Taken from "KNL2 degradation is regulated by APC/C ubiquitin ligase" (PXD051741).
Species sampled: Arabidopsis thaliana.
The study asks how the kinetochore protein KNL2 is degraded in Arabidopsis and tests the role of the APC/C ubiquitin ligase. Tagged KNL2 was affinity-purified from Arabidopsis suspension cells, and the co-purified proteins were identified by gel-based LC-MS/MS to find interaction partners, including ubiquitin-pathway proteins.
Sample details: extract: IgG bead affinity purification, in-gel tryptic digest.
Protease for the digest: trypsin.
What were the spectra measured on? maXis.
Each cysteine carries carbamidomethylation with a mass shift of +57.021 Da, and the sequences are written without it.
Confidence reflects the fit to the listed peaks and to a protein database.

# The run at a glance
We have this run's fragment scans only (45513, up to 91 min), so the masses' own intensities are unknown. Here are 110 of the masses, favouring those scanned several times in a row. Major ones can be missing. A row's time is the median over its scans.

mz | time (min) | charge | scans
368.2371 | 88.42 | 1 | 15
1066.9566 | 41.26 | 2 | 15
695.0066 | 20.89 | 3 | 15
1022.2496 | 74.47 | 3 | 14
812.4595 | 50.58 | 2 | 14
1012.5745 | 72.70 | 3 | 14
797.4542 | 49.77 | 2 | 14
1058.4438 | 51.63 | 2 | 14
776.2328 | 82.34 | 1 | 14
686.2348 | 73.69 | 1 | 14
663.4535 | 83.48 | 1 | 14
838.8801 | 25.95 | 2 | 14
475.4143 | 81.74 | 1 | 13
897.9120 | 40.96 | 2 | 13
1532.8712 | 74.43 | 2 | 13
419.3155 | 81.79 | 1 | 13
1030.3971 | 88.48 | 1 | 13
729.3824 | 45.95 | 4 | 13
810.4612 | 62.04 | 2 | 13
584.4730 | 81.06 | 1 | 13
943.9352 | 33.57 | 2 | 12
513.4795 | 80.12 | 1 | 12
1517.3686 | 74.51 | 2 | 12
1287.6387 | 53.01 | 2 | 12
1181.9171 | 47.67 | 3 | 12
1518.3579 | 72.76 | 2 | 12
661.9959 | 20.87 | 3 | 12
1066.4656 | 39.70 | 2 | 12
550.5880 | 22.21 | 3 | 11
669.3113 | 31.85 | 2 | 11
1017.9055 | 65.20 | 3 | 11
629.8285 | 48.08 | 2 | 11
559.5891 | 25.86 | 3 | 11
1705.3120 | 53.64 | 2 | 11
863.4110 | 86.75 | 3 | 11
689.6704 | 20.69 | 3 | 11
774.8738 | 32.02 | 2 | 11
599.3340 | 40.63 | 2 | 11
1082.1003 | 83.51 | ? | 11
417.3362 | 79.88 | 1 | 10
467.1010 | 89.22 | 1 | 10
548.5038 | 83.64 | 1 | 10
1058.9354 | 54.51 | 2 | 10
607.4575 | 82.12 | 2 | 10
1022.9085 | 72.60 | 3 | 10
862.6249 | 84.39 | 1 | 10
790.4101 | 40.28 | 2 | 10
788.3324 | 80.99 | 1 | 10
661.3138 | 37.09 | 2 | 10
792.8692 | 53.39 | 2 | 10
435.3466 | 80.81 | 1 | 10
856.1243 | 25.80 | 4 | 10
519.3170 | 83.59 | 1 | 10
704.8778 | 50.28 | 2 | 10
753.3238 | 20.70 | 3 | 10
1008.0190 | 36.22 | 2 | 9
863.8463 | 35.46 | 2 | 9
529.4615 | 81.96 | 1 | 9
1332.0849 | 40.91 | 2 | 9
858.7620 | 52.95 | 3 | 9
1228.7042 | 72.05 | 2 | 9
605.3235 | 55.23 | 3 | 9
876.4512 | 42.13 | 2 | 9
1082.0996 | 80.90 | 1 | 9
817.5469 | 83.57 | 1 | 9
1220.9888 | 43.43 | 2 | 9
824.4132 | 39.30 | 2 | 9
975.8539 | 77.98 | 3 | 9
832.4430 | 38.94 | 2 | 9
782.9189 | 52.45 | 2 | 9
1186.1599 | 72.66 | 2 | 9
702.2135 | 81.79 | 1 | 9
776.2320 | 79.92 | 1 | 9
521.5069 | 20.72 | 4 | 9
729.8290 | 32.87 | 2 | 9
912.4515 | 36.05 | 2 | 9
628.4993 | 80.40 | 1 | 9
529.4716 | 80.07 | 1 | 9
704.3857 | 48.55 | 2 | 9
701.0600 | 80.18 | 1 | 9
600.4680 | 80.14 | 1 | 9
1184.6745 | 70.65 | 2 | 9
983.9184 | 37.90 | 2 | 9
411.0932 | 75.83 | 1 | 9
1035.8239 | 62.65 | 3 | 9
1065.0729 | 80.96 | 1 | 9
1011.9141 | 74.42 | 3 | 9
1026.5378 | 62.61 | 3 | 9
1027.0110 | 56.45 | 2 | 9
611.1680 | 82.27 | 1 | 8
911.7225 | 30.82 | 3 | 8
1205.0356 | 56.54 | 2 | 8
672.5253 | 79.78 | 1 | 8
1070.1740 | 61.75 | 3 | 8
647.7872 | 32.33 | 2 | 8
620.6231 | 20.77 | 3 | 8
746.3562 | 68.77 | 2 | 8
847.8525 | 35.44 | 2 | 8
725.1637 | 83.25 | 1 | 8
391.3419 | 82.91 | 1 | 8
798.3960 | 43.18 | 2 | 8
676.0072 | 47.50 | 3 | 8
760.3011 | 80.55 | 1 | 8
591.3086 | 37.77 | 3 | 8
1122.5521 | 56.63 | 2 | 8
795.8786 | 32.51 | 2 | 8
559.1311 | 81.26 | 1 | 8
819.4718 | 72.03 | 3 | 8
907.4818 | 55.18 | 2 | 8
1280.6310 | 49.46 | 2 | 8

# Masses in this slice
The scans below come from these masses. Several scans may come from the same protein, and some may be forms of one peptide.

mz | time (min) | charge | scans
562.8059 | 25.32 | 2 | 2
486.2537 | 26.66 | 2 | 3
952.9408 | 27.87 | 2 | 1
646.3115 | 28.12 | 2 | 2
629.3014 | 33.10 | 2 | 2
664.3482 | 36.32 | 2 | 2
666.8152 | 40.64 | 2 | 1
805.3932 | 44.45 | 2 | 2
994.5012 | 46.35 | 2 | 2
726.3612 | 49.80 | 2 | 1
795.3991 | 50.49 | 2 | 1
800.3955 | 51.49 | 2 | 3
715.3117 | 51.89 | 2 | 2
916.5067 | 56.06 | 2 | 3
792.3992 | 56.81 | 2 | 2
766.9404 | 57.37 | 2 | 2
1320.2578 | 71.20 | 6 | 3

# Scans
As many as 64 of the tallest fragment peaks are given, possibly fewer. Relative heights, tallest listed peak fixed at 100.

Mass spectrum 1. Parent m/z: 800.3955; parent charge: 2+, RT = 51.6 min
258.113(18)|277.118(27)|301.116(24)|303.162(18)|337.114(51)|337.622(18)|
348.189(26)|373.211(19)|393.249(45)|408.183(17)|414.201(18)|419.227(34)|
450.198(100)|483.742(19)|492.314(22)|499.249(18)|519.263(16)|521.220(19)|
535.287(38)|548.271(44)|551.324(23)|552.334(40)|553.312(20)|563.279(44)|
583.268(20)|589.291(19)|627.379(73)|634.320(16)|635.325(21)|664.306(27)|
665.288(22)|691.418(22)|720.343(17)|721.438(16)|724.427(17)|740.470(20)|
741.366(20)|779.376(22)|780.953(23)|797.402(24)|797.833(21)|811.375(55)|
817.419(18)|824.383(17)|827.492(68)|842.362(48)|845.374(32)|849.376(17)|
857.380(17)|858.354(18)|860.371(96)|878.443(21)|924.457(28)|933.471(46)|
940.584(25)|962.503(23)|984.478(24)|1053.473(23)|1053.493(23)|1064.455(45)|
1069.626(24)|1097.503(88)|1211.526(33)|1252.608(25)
Peptide call: SIFAEQLFDM(ox)LNR (confidence 90%)
Interpreted peaks:
348.189 → b3
419.227 → b4
548.271 → b5
664.306 → y5
811.375 → y6
924.457 → y7

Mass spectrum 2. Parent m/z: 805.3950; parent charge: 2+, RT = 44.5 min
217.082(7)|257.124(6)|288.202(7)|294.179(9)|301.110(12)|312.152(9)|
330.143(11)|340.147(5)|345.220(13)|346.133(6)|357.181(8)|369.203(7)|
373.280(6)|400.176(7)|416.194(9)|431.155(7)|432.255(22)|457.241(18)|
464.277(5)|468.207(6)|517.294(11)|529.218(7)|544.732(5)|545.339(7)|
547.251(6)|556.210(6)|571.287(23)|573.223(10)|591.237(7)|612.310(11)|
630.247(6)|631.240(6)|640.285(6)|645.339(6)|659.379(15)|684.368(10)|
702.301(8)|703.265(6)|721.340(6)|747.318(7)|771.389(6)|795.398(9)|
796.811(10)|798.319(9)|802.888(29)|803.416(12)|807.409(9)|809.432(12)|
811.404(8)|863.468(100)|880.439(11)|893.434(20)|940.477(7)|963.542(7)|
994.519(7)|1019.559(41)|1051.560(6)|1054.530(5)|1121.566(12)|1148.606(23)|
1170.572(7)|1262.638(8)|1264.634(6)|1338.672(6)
Peptide call: EAFNEGVGFNISGLR (confidence 90%)
Interpreted peaks:
288.202 → y2
301.110 → int. NEG
330.143 → b3-H2O
345.220 → y3
432.255 → y4
545.339 → y5
573.223 → b5-H2O
591.237 → b5
630.247 → b6-H2O
631.240 → b6-NH3
659.379 → y6
747.318 → b7
863.468 → y8
1019.559 → y10
1148.606 → y11
1262.638 → y12

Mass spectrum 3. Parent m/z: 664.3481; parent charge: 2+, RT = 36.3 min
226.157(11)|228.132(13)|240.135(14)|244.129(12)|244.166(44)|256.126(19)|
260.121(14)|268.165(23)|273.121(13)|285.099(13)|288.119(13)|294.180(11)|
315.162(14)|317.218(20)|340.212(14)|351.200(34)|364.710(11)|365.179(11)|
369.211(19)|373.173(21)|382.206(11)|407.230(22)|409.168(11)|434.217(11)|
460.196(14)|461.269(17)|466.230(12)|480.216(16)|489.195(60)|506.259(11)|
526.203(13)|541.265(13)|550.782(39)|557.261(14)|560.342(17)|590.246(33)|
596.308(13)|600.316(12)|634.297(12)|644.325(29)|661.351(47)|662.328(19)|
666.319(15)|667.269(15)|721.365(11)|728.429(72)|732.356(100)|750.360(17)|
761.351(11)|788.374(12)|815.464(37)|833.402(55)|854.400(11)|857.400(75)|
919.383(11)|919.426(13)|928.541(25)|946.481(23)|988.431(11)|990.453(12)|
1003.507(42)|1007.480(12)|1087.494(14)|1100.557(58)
Peptide call: LNPGITPEFDPK (confidence 99%)
Interpreted peaks:
228.132 → b2
244.166 → y2
268.165 → int. PGI
365.179 → b4-NH3
369.211 → int. PGIT
382.206 → b4
489.195 → int. PEFD
506.259 → y4
550.782 → y10(2+)
732.356 → y6
833.402 → y7
946.481 → y8
1003.507 → y9
1100.557 → y10

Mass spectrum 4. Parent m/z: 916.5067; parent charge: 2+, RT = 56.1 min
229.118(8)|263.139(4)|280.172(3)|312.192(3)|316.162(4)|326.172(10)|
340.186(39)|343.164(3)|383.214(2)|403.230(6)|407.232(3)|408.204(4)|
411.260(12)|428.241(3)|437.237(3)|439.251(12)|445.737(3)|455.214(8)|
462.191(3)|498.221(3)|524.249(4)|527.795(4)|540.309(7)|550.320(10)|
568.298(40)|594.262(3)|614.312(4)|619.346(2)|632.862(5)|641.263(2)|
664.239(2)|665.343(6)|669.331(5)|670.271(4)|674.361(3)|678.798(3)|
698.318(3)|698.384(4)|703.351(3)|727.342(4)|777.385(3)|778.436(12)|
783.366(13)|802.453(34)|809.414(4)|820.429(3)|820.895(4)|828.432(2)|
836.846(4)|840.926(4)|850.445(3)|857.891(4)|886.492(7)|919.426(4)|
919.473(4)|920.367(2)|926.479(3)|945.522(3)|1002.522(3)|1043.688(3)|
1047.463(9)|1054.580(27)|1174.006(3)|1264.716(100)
Peptide call: DLPLEPIPAPDLDSIVK (confidence 90%)
Interpreted peaks:
229.118 → b2
326.172 → b3
340.186 → int. PLE
411.260 → a4
437.237 → int. PLEP
439.251 → b4
527.795 → y10(2+)
550.320 → int. PLEPI
568.298 → b5
632.862 → y12(2+)
665.343 → b6
778.436 → b7
802.453 → y15(2+)
886.492 → y8
1054.580 → y10
1264.716 → y12

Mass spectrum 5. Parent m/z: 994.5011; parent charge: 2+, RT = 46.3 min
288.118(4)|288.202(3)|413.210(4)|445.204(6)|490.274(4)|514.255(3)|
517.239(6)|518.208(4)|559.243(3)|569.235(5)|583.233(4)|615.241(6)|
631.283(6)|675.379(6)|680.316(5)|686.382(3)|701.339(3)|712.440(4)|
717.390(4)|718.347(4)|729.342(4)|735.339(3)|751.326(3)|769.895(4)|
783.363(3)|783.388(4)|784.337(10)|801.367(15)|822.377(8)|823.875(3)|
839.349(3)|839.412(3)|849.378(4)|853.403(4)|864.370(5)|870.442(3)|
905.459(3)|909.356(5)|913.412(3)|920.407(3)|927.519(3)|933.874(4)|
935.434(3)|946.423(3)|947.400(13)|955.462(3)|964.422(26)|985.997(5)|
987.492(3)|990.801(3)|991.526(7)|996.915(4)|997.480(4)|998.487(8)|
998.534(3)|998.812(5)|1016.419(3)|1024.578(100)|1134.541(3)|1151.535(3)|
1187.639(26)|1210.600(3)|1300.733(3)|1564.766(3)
Peptide call: NVTDEELYPPLDINTVR (confidence 90%)
Interpreted peaks:
559.243 → b5
717.390 → y6
783.363 → b7-H2O
784.337 → b7-NH3
801.367 → b7
927.519 → y8
946.423 → b8-H2O
947.400 → b8-NH3
964.422 → b8
985.997 → precursor-NH3(2+)
1024.578 → y9
1187.639 → y10
1300.733 → y11

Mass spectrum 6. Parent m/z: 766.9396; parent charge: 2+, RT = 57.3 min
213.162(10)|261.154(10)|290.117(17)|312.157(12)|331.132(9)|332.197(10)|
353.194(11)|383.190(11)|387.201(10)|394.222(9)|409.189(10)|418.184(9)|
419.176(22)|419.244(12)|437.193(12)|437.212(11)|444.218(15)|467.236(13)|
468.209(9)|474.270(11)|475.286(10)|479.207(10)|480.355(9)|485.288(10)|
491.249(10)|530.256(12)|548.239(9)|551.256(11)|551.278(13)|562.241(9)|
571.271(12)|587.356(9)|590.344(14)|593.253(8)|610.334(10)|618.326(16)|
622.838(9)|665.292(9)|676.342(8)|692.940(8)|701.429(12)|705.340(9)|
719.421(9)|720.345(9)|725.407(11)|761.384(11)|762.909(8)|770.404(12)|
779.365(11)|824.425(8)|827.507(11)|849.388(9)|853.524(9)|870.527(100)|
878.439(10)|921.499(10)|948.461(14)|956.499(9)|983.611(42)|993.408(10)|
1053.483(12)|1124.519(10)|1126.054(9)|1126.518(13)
Peptide call: SMAFLLPAIETVLK (confidence 90%)
Interpreted peaks:
290.117 → b3
332.197 → int. AFL
409.189 → a4
419.176 → b4-H2O
437.193 → b4
870.527 → y8
983.611 → y9

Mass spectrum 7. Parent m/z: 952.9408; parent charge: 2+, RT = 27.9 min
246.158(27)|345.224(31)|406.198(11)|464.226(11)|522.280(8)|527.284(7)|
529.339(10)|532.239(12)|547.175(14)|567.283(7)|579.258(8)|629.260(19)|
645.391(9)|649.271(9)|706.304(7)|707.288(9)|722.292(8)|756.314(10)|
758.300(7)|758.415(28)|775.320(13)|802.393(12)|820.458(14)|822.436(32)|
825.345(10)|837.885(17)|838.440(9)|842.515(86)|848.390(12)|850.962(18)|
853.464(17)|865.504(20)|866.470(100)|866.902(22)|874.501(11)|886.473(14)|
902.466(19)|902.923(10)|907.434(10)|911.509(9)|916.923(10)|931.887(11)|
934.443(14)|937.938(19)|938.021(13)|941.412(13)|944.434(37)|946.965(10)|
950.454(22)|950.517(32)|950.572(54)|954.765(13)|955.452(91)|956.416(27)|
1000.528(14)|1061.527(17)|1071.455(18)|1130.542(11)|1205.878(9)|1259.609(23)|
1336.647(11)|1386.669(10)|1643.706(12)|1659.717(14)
Peptide call: TAMTNQEENQNDALVAR (confidence 99%)
Interpreted peaks:
246.158 → y2
345.224 → y3
529.339 → y5
629.260 → b6-H2O
758.300 → b7-H2O
758.415 → y7
866.902 → y15(2+)
886.473 → y8
944.434 → precursor-NH3(2+)
1000.528 → y9
1386.669 → y12
1659.717 → b15

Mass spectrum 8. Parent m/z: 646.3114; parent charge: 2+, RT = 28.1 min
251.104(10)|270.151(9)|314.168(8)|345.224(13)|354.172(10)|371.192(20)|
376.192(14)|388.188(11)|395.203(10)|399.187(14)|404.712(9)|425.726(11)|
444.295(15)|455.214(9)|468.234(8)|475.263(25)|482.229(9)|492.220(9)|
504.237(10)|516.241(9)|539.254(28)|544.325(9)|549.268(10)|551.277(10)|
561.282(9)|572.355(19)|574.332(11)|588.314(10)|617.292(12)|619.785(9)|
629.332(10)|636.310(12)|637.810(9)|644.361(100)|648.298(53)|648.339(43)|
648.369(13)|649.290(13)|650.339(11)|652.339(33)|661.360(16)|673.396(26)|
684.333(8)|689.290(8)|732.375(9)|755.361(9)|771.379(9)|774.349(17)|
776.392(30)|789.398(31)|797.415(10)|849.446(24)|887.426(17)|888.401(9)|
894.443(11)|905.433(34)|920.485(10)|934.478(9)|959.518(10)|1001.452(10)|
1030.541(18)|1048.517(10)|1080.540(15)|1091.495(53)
Peptide call: SLGEEDSVSGVGR (confidence 99%)
Interpreted peaks:
475.263 → y5
574.332 → y6
661.360 → y7
776.392 → y8
887.426 → y9-H2O
888.401 → y9-NH3
905.433 → y9
1091.495 → y11

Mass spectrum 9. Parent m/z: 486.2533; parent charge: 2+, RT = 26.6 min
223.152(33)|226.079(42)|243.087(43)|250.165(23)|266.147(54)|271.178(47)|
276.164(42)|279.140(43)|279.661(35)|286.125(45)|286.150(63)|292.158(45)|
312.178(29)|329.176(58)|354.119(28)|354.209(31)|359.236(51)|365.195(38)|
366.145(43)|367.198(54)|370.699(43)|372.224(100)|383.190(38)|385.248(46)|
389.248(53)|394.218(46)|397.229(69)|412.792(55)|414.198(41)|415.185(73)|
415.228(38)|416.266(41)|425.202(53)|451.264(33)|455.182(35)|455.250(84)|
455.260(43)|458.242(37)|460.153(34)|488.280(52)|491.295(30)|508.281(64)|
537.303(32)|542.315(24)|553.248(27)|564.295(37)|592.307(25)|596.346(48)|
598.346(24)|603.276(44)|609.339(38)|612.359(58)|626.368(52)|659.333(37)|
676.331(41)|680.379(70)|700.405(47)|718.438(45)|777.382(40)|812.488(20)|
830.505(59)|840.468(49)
Peptide call: QYATGYLR (confidence 70%)
Interpreted peaks:
271.178 → y2-NH3
451.264 → y3
508.281 → y4
592.307 → y5-NH3
609.339 → y5
680.379 → y6

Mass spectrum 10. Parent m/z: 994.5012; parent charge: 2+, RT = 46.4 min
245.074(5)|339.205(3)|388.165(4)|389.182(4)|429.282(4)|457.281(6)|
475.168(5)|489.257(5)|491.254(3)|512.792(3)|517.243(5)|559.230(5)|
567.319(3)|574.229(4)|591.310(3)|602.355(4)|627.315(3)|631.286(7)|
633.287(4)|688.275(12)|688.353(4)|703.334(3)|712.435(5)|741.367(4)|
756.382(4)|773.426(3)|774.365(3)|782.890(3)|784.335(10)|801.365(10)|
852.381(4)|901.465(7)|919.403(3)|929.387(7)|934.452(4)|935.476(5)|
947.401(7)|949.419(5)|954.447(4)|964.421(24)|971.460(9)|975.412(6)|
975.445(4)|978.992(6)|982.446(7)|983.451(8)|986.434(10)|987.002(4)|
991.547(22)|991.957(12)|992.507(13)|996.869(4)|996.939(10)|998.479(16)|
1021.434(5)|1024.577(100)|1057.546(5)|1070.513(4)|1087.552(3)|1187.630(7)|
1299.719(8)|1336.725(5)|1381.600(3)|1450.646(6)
Same precursor as scan 5 and at about the same time. The peaks in common include scan 5's b5, b7, b8, y9 and y10.
Peptide call: NVTDEELYPPLDINTVR (confidence 90%)
Interpreted peaks:
475.168 → int. TDEE
512.792 → y9(2+)
559.230 → b5
602.355 → y5
688.275 → b6
784.335 → b7-NH3
801.365 → b7
947.401 → b8-NH3
964.421 → b8
1024.577 → y9
1187.630 → y10

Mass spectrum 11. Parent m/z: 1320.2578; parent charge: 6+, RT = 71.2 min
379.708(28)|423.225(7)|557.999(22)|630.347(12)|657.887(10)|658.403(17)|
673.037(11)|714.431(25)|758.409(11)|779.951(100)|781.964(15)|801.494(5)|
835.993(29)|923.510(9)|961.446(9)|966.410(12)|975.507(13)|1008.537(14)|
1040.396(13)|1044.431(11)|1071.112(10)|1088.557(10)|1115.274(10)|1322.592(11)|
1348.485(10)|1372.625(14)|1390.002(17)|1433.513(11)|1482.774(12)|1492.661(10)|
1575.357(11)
Peptide call: not identified

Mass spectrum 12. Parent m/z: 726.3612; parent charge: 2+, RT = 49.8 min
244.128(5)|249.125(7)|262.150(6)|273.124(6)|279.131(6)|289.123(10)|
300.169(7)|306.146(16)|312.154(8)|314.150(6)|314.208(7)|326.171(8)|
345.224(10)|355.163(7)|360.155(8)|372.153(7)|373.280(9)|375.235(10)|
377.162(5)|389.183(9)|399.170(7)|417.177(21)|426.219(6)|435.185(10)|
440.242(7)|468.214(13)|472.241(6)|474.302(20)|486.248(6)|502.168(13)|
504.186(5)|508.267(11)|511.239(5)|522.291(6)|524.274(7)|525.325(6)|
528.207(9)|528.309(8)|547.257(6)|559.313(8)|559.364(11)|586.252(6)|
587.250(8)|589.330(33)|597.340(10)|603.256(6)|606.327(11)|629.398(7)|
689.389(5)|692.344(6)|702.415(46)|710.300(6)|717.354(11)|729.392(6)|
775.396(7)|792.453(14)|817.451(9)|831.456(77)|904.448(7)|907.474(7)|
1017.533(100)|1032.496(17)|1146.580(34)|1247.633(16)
Peptide call: GFTEWELDVLSR (confidence 99%)
Interpreted peaks:
249.125 → int. FT
262.150 → y2
306.146 → b3
375.235 → y3
417.177 → b4-H2O
435.185 → b4
474.302 → y4
589.330 → y5
603.256 → b5-H2O
702.415 → y6
717.354 → precursor-H2O(2+)
831.456 → y7
1017.533 → y8
1146.580 → y9
1247.633 → y10

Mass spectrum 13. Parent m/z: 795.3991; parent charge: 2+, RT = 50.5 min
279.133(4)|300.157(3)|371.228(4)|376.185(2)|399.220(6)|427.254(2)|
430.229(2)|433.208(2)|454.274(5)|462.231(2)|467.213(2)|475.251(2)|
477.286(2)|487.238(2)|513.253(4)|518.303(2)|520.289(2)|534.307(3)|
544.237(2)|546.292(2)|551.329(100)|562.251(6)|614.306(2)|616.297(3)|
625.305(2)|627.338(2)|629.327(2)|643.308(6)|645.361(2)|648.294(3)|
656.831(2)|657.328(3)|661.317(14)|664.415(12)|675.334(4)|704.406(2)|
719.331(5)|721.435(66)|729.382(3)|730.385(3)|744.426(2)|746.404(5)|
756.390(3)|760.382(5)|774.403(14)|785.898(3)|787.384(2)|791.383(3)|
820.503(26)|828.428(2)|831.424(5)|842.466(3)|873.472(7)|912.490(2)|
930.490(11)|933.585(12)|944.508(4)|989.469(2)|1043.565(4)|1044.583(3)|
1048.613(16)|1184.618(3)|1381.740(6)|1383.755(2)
Peptide call: no confident match

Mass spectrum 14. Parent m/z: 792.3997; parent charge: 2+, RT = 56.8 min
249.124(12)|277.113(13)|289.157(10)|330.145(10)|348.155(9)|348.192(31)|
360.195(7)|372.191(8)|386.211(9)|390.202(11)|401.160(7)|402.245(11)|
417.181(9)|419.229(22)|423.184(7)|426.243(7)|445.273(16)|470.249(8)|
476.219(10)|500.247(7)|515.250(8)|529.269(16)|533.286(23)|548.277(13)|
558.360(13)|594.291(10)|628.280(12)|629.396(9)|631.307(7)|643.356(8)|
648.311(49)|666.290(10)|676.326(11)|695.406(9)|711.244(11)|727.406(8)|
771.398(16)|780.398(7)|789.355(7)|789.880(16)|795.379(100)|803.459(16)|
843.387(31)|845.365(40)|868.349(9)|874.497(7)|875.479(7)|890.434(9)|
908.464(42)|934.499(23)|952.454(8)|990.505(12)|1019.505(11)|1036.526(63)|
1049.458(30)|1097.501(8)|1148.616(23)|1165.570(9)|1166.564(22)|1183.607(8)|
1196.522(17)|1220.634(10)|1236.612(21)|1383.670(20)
Against scan 1, this peptide measures about 15.99 Da lighter. Recurring here: that scan's b3, b4 and b5. Shifted by that mass: that scan's y5 to 648.311, y6 to 795.379, y7 to 908.464.
Peptide call: SIFAEQLFDMLNR (confidence 99%)
Interpreted peaks:
289.157 → y2
330.145 → int. FAE-H2O
348.155 → int. FAE
348.192 → b3
402.245 → y3
419.229 → b4
533.286 → y4
548.277 → b5
648.311 → y5
676.326 → b6
771.398 → b7-H2O
795.379 → y6
908.464 → y7
1019.505 → y8-NH3
1036.526 → y8
1165.570 → y9
1236.612 → y10
1383.670 → y11

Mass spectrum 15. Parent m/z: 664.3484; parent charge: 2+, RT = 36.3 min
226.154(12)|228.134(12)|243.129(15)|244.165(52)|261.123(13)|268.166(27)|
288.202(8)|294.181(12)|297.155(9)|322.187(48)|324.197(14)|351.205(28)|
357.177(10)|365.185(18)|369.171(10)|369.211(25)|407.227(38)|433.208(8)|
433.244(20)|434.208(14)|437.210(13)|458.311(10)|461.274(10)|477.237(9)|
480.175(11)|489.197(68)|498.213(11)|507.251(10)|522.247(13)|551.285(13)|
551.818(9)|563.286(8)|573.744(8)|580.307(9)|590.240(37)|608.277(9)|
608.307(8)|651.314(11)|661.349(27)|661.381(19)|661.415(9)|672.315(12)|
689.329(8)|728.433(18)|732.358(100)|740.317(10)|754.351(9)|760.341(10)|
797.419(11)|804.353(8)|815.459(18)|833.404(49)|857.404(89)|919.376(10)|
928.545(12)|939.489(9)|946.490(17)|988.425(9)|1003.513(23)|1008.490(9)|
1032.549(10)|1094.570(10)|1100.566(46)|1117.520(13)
Same precursor as scan 3 and at about the same time. Shared peaks include that scan's b2, y2, y6, y7, y8, y9 and y10.
Peptide call: LNPGITPEFDPK (confidence 99%)
Interpreted peaks:
226.154 → y2-H2O
228.134 → b2
244.165 → y2
268.166 → int. PGI
365.185 → b4-NH3
489.197 → int. PEFD
732.358 → y6
833.404 → y7
946.490 → y8
1003.513 → y9
1100.566 → y10

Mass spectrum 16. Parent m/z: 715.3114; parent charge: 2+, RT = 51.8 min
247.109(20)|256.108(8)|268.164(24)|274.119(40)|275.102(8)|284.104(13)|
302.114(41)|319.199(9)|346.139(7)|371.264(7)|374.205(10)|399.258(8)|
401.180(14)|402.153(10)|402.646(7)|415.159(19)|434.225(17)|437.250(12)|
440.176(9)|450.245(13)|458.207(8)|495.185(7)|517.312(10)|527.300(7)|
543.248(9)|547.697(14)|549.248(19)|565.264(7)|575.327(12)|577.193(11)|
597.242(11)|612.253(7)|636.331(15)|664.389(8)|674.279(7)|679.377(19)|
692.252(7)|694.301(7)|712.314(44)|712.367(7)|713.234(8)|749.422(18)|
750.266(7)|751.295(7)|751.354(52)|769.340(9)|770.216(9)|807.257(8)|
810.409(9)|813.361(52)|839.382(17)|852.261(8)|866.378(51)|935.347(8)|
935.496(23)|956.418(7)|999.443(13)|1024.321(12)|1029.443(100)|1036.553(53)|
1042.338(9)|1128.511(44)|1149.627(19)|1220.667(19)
Peptide call: DWVYDWDFQR (confidence 99%)
Interpreted peaks:
274.119 → a2
284.104 → b2-H2O
302.114 → b2
401.180 → b3
450.245 → y3
751.354 → y5
866.378 → y6
1029.443 → y7
1128.511 → y8

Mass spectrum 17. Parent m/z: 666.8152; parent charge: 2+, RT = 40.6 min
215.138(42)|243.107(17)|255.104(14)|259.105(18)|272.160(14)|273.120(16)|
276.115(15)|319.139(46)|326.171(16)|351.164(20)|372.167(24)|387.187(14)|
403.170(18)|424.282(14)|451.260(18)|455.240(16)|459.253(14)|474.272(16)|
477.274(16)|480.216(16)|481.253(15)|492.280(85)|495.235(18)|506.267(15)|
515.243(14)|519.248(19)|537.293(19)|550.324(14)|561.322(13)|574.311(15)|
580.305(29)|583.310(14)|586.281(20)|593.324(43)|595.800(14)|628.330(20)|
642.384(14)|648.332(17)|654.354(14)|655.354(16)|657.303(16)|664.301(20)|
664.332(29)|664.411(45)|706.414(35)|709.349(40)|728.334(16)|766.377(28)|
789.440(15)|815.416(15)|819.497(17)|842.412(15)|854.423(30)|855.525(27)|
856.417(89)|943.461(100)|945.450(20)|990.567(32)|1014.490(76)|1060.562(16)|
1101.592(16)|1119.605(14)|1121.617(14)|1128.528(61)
Peptide call: GFNASFEELYR (confidence 99%)
Interpreted peaks:
273.120 → int. NAS
319.139 → b3
372.167 → b4-H2O
451.260 → y3
580.305 → y4
709.349 → y5
856.417 → y6
1014.490 → y8
1128.528 → y9

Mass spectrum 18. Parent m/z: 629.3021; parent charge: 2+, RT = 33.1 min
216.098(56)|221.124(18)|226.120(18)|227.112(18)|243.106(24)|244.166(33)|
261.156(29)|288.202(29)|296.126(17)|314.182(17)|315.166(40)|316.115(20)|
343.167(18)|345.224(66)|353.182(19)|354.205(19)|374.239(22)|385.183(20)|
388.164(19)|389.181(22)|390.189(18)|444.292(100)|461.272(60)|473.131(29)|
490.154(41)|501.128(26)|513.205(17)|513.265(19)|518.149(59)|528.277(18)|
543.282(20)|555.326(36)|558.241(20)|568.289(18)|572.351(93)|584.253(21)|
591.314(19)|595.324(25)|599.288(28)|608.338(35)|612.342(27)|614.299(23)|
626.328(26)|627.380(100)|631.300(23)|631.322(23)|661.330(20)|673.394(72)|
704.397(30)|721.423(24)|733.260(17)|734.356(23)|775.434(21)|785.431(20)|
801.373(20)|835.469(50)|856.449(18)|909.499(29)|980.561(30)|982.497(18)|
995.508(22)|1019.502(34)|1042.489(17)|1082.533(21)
Peptide call: SSSCNLFSINK picked at isotope +1 (confidence 99%)
Interpreted peaks:
261.156 → y2
374.239 → y3
461.272 → y4
591.314 → y5-NH3
608.338 → y5
704.397 → y6-NH3
721.423 → y6
835.469 → y7
995.508 → y8
1082.533 → y9

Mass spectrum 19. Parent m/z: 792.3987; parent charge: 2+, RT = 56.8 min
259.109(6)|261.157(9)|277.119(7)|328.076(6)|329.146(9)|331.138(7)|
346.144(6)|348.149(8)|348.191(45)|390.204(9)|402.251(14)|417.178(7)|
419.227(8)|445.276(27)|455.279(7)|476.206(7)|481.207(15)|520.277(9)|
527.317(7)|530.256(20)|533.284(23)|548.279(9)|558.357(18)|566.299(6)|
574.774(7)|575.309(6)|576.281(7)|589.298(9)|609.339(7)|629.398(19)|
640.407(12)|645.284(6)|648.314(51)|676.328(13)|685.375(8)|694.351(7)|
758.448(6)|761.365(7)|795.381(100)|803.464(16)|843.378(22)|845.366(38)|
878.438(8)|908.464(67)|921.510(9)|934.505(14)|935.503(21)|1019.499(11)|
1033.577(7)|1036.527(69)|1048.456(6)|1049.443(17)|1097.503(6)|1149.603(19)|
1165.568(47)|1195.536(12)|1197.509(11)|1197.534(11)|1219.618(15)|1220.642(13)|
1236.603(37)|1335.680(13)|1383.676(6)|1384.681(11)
The same precursor as scan 14 and at about the same time. Recurring here: scan 14's y4, y5, y6, y7, y8, y9, y10 and y11.
Peptide call: SIFAEQLFDMLNR (confidence 99%)
Interpreted peaks:
329.146 → int. AEQ
348.191 → b3
402.251 → y3
419.227 → b4
520.277 → a5
530.256 → b5-H2O
533.284 → y4
548.279 → b5
574.774 → y9-NH3(2+)
648.314 → y5
676.328 → b6
795.381 → y6
908.464 → y7
1019.499 → y8-NH3
1036.527 → y8
1165.568 → y9
1236.603 → y10
1383.676 → y11

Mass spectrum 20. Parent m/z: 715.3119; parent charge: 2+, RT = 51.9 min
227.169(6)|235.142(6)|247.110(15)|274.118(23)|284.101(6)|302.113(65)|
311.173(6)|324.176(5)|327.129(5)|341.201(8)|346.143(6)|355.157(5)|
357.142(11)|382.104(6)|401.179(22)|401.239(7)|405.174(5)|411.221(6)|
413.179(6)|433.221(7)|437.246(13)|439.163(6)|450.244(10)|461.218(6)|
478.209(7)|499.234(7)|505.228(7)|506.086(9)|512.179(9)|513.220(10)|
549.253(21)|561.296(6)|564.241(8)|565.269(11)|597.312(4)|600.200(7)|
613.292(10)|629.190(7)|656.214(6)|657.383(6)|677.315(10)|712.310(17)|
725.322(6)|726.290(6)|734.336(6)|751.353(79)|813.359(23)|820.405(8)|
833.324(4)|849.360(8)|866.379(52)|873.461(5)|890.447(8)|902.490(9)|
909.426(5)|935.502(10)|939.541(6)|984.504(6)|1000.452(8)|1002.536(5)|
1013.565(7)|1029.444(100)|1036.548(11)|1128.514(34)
Same precursor as scan 16 and at about the same time. Recurring here: that scan's b2, b3, y3, y5, y6, y7 and y8.
Peptide call: DWVYDWDFQR (confidence 99%)
Interpreted peaks:
274.118 → a2
284.101 → b2-H2O
302.113 → b2
401.179 → b3
433.221 → y3-NH3
450.244 → y3
564.241 → b4
565.269 → y4
734.336 → y5-NH3
751.353 → y5
849.360 → y6-NH3
866.379 → y6
1029.444 → y7
1128.514 → y8

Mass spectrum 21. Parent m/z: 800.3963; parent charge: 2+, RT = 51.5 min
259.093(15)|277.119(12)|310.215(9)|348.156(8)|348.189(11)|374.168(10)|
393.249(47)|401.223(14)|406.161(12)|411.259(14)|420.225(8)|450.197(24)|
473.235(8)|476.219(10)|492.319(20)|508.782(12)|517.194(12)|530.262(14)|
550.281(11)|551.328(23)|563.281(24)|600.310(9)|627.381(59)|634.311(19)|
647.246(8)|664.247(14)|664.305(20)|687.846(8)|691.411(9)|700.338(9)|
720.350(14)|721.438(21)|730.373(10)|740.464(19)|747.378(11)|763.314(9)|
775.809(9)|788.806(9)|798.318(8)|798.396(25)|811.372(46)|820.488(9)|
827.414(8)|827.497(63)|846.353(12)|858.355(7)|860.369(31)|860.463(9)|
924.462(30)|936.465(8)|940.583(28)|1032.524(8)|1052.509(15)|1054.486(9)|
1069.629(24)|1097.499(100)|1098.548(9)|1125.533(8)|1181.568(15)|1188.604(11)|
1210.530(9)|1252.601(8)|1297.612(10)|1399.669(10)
Same precursor as scan 1 and at about the same time. Shared peaks include that scan's b3, y5, y6 and y7.
Peptide call: SIFAEQLFDM(ox)LNR (confidence 99%)
Interpreted peaks:
348.189 → b3
401.223 → b4-H2O
530.262 → b5-H2O
600.310 → y5-CH4SO
664.305 → y5
700.338 → y11(2+)
747.378 → y6-CH4SO
811.372 → y6
860.463 → y7-CH4SO
924.462 → y7
936.465 → b8
1052.509 → y8
1181.568 → y9
1188.604 → y10-CH4SO
1252.601 → y10
1399.669 → y11

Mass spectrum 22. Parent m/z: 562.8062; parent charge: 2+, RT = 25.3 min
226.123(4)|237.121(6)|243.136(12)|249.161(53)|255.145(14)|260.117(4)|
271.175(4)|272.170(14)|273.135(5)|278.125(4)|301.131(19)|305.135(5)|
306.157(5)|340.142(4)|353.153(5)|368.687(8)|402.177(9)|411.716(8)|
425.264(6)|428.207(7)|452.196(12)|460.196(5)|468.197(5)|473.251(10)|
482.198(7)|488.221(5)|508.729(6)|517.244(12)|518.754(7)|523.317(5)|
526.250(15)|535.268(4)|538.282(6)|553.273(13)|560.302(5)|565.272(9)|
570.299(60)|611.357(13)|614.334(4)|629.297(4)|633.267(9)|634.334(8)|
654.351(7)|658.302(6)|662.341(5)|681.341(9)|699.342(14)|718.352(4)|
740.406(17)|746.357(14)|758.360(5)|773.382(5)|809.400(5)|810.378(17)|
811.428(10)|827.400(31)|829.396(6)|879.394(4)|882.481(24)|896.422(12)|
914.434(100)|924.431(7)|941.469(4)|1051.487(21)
Peptide call: LEAAESVIHR (confidence 90%)
Interpreted peaks:
243.136 → b2
425.264 → y3
611.357 → y5
740.406 → y6
811.428 → y7
882.481 → y8

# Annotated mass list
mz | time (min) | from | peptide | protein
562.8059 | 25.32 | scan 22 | LEAAESVIHR | EXO70F1
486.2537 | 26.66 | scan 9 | QYATGYLR (uncertain) | EXO70F1, if the peptide is right
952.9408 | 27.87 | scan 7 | TAMTNQEENQNDALVAR | EXO70F1
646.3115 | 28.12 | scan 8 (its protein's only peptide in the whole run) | SLGEEDSVSGVGR | BLH1 (rests on one peptide)
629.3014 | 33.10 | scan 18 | SSSCNLFSINK picked at isotope +1 | MED17
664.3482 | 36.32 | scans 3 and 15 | LNPGITPEFDPK | T1B9.16
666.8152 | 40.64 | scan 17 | GFNASFEELYR | EXO70F1
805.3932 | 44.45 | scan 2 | EAFNEGVGFNISGLR | MED17
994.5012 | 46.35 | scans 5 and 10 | NVTDEELYPPLDINTVR | RH48
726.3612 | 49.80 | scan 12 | GFTEWELDVLSR | T1B9.16
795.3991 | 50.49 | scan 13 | no label | -
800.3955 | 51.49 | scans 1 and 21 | SIFAEQLFDM(ox)LNR | MED17
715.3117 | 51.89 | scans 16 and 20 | DWVYDWDFQR | T1B9.16
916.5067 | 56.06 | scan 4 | DLPLEPIPAPDLDSIVK | RH48
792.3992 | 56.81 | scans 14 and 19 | SIFAEQLFDMLNR | MED17
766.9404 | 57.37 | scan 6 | SMAFLLPAIETVLK | RH48 (or a close relative)
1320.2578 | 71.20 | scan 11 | no label | -

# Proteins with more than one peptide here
- Scans 1, 2, 14, 18, 19 and 21: 3 peptides of Mediator of RNA polymerase II transcription subunit 17 (MED17, F4K460). These scans cover residues 289-316 and 523-533 of its 653 residues.
- Scans 3, 12, 15, 16 and 20: 3 peptides of T1B9.16 protein (T1B9.16, Q9SFU8). These scans cover residues 8-19, 294-303 and 478-489 of its 605 residues.
- Scans 4, 5, 6 and 10: 3 peptides of Probable DEAD-box ATP-dependent RNA helicase 48 (RH48, Q9C8S9). These scans cover residues 285-301, 379-392 and 704-720 of its 798 residues. 1 of the peptides could also come from a close relative.
- Scans 7, 17 and 22: 3 peptides of Exocyst subunit Exo70 family protein (EXO70F1, F4K8Y6). These scans cover residues 63-89 and 595-605 of its 683 residues. Scan 9 may belong here too.